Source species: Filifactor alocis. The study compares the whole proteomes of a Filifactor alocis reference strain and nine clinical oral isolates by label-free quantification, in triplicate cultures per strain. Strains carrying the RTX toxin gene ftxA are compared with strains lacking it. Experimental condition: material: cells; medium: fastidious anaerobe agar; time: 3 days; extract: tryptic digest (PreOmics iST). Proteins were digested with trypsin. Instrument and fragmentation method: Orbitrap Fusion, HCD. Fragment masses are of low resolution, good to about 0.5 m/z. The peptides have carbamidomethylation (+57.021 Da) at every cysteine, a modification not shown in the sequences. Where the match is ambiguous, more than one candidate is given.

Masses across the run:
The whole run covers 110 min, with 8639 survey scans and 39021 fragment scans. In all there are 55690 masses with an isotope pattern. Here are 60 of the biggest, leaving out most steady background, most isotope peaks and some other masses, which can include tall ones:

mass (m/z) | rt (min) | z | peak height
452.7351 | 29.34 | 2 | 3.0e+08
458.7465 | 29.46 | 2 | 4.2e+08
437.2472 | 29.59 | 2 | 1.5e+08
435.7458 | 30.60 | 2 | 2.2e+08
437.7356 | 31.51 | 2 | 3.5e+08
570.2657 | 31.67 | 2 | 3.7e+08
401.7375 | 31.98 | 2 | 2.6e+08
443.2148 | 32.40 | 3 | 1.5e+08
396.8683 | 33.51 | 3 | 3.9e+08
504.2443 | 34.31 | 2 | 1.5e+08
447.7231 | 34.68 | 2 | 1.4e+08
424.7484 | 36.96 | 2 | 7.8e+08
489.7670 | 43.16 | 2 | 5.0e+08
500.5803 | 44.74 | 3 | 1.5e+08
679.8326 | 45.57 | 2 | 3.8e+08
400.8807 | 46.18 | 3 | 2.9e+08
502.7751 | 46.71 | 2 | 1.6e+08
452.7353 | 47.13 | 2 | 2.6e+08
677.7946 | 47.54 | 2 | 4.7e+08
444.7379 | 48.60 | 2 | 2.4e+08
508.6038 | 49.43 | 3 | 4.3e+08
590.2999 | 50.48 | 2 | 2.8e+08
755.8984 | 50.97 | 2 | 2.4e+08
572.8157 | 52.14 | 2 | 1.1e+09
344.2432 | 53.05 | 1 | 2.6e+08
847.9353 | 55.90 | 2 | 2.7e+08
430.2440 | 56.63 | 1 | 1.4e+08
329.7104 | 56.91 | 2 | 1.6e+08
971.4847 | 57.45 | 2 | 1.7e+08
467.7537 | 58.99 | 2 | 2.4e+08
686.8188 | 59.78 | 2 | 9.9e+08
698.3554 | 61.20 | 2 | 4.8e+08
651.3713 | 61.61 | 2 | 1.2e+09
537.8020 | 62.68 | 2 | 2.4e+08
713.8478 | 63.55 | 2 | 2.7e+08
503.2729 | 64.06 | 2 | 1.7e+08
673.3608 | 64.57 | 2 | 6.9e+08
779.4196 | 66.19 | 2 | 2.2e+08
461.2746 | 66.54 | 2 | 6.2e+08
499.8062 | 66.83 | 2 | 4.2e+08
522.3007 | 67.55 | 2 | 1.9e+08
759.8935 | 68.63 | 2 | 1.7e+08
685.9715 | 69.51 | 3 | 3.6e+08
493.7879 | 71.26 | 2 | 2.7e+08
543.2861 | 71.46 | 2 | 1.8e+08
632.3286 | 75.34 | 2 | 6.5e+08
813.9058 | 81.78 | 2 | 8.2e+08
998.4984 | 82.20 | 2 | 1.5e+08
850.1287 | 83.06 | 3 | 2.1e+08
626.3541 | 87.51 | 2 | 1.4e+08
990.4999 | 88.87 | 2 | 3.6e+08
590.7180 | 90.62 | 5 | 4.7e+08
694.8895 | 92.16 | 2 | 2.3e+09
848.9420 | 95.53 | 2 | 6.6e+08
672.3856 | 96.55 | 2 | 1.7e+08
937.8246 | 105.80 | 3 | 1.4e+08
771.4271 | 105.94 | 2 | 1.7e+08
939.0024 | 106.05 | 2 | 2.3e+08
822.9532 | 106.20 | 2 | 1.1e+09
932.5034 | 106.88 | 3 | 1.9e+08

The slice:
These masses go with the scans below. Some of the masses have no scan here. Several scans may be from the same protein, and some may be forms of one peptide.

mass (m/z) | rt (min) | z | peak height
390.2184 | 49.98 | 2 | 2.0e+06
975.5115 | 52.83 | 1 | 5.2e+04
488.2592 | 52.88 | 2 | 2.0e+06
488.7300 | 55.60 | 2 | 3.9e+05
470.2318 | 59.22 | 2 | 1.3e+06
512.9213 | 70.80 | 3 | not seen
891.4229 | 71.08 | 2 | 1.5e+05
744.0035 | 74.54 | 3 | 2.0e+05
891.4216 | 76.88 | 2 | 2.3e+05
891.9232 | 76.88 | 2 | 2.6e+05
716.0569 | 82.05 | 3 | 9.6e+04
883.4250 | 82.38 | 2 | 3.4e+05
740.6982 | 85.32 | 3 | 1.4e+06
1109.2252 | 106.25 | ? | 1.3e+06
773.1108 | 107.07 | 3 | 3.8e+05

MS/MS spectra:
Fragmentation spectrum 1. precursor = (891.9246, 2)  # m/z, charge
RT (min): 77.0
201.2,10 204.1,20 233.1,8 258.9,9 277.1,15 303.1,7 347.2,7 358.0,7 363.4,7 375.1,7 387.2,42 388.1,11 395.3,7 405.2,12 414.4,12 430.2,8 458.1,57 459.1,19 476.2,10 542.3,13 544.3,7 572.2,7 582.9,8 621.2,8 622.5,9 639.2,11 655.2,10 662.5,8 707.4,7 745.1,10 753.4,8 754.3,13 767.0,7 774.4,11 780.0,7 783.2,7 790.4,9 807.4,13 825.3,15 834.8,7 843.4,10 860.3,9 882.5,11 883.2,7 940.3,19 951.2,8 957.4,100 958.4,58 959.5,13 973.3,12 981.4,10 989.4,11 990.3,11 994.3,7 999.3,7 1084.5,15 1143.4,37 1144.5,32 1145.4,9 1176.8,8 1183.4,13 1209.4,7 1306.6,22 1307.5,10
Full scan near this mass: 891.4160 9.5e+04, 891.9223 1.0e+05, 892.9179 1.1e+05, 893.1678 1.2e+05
Candidate sequences:
1. EM(+15.99)QAYWPANMQIVGK via the M+1 peak (prob. 99%)
Protein: Methionine--tRNA ligase (metG, D6GRZ5)
Fragment ions: 204.1: y2; 277.1: b2; 303.1: y3; 387.2: b3-H2O; 395.3: y7 2+; 405.2: b3; 458.1: b4-H2O; 476.2: b4; 544.3: y5; 572.2: y10 2+; 621.2: b5-H2O; 639.2: b5; 753.4: y13 2+; 807.4: b6-H2O; 825.3: b6; 843.4: y8-NH3; 882.5: parent-H2O 2+; 957.4: y9; 958.4: y9 13C; 1143.4: y10; 1144.5: y10 13C; 1306.6: y11; 1307.5: y11 13C

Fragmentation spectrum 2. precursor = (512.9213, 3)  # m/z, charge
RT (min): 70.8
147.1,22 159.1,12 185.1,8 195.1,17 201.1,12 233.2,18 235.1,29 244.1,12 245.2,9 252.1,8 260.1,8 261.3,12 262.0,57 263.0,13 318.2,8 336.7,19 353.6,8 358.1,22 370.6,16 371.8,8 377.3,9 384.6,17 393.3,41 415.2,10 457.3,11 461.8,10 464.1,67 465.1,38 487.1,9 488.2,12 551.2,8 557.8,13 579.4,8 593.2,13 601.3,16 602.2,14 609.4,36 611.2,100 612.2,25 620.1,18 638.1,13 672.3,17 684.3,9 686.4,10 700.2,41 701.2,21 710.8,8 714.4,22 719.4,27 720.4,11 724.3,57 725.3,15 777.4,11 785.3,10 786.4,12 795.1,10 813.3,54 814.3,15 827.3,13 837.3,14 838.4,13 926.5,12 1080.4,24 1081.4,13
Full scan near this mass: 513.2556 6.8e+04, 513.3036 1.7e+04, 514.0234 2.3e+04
Candidate sequences:
1. VYGHGWILFSDDK (prob. 99%)
Protein: Methionine--tRNA ligase (metG, D6GRZ5)
Fragment ions: 147.1: y1; 159.1: W immonium; 235.1: a2; 244.1: y2-H2O; 262.0: y2; 464.1: y4; 593.2: y5-H2O; 609.4: y10 2+; 611.2: y5; 612.2: y5 13C; 638.1: b11 2+ or y11 2+; 700.2: b6; 701.2: b6 13C; 719.4: y12 2+; 724.3: y6; 725.3: y6 13C; 813.3: b7; 814.3: b7 13C; 837.3: y7; 926.5: b8; 1080.4: y9; 1081.4: y9 13C

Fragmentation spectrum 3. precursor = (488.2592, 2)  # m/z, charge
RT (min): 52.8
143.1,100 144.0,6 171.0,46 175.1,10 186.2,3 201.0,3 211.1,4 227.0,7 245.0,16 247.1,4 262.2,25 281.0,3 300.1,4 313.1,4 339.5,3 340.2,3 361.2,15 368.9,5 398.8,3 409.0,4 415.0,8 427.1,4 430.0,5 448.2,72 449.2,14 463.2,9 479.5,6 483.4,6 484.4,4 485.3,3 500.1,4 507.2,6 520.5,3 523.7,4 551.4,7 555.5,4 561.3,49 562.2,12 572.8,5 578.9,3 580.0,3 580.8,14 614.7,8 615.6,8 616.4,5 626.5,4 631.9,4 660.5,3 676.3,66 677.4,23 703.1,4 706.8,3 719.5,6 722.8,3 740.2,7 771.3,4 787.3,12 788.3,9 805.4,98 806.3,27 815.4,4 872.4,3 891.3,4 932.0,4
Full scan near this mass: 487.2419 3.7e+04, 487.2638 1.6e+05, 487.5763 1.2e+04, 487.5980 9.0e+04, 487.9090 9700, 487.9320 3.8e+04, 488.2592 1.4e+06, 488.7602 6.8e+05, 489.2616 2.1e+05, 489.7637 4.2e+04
Candidate sequences:
1. GLEDLSVSR (prob. 99%)
Protein: Methionine--tRNA ligase (metG, D6GRZ5)
Fragment ions: 143.1: a2; 171.0: b2; 175.1: y1; 245.0: y2-NH3; 262.2: y2; 300.1: b3; 361.2: y3; 415.0: b4; 448.2: y4; 449.2: y4 13C; 561.3: y5; 562.2: y5 13C; 676.3: y6; 677.4: y6 13C; 787.3: y7-H2O; 805.4: y7; 806.3: y7 13C

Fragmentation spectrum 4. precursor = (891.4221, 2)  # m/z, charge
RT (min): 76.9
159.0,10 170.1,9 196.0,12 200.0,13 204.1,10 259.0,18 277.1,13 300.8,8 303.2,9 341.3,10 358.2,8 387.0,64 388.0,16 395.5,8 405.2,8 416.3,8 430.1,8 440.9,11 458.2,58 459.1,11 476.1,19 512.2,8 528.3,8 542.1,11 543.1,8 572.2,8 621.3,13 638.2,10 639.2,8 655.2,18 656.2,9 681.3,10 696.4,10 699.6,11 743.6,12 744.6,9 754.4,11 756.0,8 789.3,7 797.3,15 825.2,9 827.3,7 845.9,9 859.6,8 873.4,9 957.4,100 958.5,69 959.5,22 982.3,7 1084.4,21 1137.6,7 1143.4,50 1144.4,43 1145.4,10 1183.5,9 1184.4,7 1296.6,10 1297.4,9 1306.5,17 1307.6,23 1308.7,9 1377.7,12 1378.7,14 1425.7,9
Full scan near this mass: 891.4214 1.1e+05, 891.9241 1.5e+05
Candidate sequences:
1. EM(+15.99)QAYWPANMQIVGK (prob. 99%)
Protein: Methionine--tRNA ligase (metG, D6GRZ5)
Fragment ions: 159.0: W immonium; 204.1: y2; 259.0: b2-H2O; 277.1: b2; 303.2: y3; 387.0: b3-H2O; 395.5: y7 2+; 405.2: b3; 416.3: y4; 458.2: b4-H2O; 476.1: b4; 572.2: y10 2+; 621.3: b5-H2O; 789.3: y7; 797.3: a6; 825.2: b6; 827.3: y14 2+; 957.4: y9; 958.5: y9 13C; 1143.4: y10; 1144.4: y10 13C; 1306.5: y11; 1377.7: y12

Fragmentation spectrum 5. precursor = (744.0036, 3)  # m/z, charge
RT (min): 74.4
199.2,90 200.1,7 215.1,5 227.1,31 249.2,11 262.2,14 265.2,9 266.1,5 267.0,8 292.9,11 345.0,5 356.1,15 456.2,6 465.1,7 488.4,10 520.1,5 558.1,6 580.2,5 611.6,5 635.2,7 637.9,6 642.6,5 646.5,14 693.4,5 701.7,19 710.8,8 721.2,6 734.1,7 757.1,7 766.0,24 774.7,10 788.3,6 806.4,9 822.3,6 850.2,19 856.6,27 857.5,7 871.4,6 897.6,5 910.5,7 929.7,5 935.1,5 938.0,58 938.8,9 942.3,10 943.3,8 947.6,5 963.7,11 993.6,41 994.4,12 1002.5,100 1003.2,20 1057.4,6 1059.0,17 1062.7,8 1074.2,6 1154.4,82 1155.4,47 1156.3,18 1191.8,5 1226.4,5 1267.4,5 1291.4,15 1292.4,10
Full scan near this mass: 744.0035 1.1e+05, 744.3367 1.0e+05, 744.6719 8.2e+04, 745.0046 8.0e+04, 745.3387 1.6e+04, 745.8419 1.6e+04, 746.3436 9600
Candidate sequences:
1. LIEYYEQHPDFCFPESR (prob. 99%)
Protein: Methionine--tRNA ligase (metG, D6GRZ5)
Fragment ions: 199.2: a2; 227.1: b2; 262.2: y2; 356.1: b3; 488.4: y4; 635.2: y5; 646.5: y10 2+; 701.7: y11-NH3 2+ or y11-H2O 2+; 766.0: y12-H2O 2+; 774.7: y12 2+; 856.6: y13 2+; 938.0: y14 2+; 942.3: y7; 1002.5: y15 2+; 1057.4: y8; 1059.0: y16 2+; 1154.4: y9; 1155.4: y9 13C; 1291.4: y10; 1292.4: y10 13C

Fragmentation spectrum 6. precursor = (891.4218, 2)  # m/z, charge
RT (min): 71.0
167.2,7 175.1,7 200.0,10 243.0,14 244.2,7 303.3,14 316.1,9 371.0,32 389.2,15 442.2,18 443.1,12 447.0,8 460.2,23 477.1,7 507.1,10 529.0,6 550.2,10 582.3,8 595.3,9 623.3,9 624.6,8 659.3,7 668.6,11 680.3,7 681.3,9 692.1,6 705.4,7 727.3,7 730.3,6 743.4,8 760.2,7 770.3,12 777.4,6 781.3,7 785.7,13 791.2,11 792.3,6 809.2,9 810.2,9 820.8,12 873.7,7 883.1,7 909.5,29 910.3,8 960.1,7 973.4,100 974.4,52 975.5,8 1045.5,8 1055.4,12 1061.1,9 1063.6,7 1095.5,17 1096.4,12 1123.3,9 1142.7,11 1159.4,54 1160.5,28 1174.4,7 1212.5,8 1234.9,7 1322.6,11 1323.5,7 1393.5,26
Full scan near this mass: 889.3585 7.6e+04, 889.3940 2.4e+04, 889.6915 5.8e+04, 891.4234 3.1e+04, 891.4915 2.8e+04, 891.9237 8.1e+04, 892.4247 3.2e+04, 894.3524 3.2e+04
Candidate sequences:
1. EMQAYWPANM(+15.99)QIVGK (prob. 90%)
Protein: Methionine--tRNA ligase (metG, D6GRZ5)
Fragment ions: 243.0: b2-H2O; 303.3: y3; 371.0: b3-H2O; 389.2: b3; 442.2: b4-H2O; 460.2: b4; 595.3: a5; 623.3: b5; 781.3: a6; 791.2: b6-H2O; 809.2: b6; 973.4: y9; 974.4: y9 13C; 1159.4: y10; 1160.5: y10 13C; 1322.6: y11; 1323.5: y11 13C; 1393.5: y12

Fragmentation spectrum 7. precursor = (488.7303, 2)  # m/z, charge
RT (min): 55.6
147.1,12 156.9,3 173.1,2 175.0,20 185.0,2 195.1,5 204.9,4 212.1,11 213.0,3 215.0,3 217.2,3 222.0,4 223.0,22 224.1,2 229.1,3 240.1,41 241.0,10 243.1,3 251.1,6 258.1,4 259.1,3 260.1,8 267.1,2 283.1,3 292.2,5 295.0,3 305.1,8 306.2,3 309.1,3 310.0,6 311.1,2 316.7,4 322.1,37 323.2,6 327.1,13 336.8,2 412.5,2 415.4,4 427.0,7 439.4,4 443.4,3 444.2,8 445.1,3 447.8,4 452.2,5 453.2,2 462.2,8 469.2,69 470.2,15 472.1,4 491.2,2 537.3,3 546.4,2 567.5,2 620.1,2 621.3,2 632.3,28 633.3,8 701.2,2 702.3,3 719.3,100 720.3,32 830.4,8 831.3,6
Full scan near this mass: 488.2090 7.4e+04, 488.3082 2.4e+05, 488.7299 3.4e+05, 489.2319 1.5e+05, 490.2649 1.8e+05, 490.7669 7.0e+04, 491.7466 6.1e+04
Candidate sequences:
1. EQSYFFR (prob. 85%)
Protein: Methionine--tRNA ligase (metG, D6GRZ5)
Fragment ions: 175.0: y1; 240.1: b2-H2O; 258.1: b2; 305.1: y2-NH3; 322.1: y2; 327.1: b3-H2O; 452.2: y3-NH3; 469.2: y3; 470.2: y3 13C; 491.2: b4-NH3; 632.3: y4; 633.3: y4 13C; 702.3: y5-NH3; 719.3: y5; 720.3: y5 13C; 830.4: y6-NH3

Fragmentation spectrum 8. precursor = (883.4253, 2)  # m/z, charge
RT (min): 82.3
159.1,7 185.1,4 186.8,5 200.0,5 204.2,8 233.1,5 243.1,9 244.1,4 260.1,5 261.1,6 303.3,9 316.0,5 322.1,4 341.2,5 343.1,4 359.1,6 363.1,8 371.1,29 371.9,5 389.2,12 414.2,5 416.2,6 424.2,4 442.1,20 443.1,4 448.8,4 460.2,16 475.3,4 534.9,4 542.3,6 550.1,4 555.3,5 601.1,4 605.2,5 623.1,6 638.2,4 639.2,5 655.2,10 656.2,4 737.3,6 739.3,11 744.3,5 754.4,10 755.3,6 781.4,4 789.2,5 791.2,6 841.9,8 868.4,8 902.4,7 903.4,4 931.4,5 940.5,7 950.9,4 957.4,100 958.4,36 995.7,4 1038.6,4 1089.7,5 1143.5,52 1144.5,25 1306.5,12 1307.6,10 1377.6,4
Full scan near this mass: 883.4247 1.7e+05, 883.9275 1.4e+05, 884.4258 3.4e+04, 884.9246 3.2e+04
Compared with scan 6, this peptide measures about 15.99 Da lighter. Shared peaks include that scan's b3, b4, b5 and y3. Moved by the same mass: that scan's y9 to 957.4, y10 to 1143.5, y11 to 1306.5, y12 to 1377.6.
Candidate sequences:
1. EMQAYWPANMQIVGK (prob. 99%)
Protein: Methionine--tRNA ligase (metG, D6GRZ5)
Fragment ions: 159.1: W immonium; 204.2: y2; 233.1: a2; 243.1: b2-H2O; 261.1: b2; 303.3: y3; 371.1: b3-H2O; 371.9: b3-H2O 13C; 389.2: b3; 416.2: y4; 442.1: b4-H2O; 460.2: b4; 605.2: b5-H2O; 623.1: b5; 781.4: a6; 791.2: b6-H2O; 940.5: y9-NH3; 957.4: y9; 958.4: y9 13C; 1143.5: y10; 1144.5: y10 13C; 1306.5: y11; 1307.6: y11 13C; 1377.6: y12

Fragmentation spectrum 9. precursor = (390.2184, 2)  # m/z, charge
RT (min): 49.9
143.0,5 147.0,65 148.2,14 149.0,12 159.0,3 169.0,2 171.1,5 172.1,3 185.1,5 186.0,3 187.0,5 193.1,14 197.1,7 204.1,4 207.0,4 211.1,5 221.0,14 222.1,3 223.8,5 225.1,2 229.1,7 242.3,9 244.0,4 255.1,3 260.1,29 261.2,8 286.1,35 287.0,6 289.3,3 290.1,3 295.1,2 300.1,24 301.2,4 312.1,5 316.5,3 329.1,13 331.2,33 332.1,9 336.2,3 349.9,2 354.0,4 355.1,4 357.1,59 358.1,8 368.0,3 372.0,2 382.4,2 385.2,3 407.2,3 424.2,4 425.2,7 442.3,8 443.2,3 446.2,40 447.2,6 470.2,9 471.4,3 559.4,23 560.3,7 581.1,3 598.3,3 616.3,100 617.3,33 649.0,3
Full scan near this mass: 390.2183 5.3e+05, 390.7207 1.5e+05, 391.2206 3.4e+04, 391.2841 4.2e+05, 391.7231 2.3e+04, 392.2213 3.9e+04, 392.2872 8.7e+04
Candidate sequences:
1. YGIDALK (prob. 99%)
Protein: Methionine--tRNA ligase (metG, D6GRZ5)
Fragment ions: 147.0: y1; 193.1: a2; 221.0: b2; 260.1: y2; 331.2: y3; 446.2: y4; 447.2: y4 13C; 559.4: y5; 560.3: y5 13C; 598.3: y6-H2O; 616.3: y6; 617.3: y6 13C

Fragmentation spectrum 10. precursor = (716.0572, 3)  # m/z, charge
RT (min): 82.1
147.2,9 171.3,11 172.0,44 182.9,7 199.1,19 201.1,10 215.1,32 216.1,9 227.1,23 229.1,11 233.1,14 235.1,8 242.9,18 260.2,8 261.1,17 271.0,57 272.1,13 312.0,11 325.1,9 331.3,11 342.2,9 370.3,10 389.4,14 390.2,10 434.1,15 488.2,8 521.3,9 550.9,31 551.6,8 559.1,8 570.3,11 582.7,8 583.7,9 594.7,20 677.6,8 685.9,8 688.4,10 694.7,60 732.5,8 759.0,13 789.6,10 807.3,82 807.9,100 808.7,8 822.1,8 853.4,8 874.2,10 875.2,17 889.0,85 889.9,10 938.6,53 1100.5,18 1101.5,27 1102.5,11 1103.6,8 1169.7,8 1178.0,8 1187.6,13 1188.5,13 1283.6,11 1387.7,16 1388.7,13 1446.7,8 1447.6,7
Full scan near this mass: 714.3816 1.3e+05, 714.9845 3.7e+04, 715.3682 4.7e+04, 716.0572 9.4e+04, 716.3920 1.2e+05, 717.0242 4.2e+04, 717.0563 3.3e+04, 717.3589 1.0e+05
Against scan 9, the neutral mass is about 1366.73 Da heavier. Shared peaks include scan 9's y1, y2, y3 and y5.
Candidate sequences:
1. GNVVYPEPIIERYGIDALK (prob. 99%)
Protein: Methionine--tRNA ligase (metG, D6GRZ5)
Fragment ions: 147.2: y1; 172.0: b2; 242.9: a3 or y2-NH3; 260.2: y2; 271.0: b3; 331.3: y3; 370.3: b4; 559.1: y5; 694.7: y12 2+; 759.0: y13 2+; 807.9: y14 2+; 889.0: y15 2+; 938.6: y16 2+; 1387.7: y12; 1388.7: y12 13C

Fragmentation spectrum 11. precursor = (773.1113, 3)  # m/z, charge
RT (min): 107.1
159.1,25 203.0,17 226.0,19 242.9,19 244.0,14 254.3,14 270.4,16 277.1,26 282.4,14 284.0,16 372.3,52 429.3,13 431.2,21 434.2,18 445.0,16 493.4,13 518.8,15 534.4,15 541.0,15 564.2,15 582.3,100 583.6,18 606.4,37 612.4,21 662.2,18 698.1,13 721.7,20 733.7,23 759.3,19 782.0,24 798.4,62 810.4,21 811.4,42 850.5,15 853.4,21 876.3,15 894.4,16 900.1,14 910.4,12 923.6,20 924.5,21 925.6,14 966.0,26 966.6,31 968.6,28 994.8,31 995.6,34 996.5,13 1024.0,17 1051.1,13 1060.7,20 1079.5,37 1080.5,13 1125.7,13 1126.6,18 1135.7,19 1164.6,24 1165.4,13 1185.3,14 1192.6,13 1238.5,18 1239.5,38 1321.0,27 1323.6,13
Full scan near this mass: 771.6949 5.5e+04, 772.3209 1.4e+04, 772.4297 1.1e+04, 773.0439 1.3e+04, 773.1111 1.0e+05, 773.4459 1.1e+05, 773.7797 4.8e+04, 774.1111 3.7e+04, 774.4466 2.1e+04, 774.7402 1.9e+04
Candidate sequences:
1. FHTIIWPALLMALDLPLPQK (prob. 99%)
Protein: Methionine--tRNA ligase (metG, D6GRZ5)
Fragment ions: 159.1: W immonium; 372.3: y3; 582.3: y5; 612.4: b5; 698.1: b12 2+; 798.4: b6; 810.4: y7; 910.4: y16 2+; 923.6: y8; 966.6: b8 or y17 2+; 994.8: y9; 1079.5: b9; 1080.5: b9 13C; 1125.7: y10; 1192.6: b10; 1323.6: b11

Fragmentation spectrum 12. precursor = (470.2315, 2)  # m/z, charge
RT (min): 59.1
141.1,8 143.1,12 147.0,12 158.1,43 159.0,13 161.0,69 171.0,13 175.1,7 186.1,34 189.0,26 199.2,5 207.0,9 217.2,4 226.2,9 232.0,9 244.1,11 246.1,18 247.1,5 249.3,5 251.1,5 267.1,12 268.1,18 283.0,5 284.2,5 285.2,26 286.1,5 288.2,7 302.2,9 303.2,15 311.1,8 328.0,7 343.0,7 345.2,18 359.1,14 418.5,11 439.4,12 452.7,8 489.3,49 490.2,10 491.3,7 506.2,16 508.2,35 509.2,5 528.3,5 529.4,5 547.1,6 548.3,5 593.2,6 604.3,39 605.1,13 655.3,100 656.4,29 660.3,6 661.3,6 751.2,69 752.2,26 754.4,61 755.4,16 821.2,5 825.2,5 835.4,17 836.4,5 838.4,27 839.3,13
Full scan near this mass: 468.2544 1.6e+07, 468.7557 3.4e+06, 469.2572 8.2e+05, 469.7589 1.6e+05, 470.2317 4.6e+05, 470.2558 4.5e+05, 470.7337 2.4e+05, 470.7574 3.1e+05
Candidate sequences:
1. TSFDWGVK (prob. 98%)
Protein: Methionine--tRNA ligase (metG, D6GRZ5)
Fragment ions: 147.0: y1; 159.0: W immonium; 161.0: a2; 171.0: b2-H2O; 189.0: b2; 246.1: y2; 285.2: y3-H2O; 303.2: y3; 489.3: y4; 490.2: y4 13C; 604.3: y5; 605.1: y5 13C; 751.2: y6; 752.2: y6 13C; 838.4: y7; 839.3: y7 13C

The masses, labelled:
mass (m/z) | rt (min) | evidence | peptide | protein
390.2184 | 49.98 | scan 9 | YGIDALK | metG
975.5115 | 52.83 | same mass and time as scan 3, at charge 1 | GLEDLSVSR | metG
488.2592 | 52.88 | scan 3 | GLEDLSVSR | metG
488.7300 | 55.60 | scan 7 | EQSYFFR | metG
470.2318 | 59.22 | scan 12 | TSFDWGVK | metG
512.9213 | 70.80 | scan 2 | VYGHGWILFSDDK | metG
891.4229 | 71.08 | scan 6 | EMQAYWPANM(+15.99)QIVGK | metG
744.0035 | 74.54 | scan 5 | LIEYYEQHPDFCFPESR | metG
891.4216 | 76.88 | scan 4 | EM(+15.99)QAYWPANMQIVGK | metG
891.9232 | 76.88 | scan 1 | EM(+15.99)QAYWPANMQIVGK via the M+1 peak | metG
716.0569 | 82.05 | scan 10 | GNVVYPEPIIERYGIDALK | metG
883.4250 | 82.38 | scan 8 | EMQAYWPANMQIVGK | metG
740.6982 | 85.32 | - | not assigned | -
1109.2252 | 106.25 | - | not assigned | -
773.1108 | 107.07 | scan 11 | FHTIIWPALLMALDLPLPQK | metG

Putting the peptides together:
- Scans 1, 2, 3, 4, 5, 6, 7, 8, 9, 10, 11 and 12: 9 peptides of Methionine--tRNA ligase (metG, D6GRZ5). These scans cover residues 157-163, 171-187, 199-215, 246-260, 265-297 and 303-321 of its 642 residues.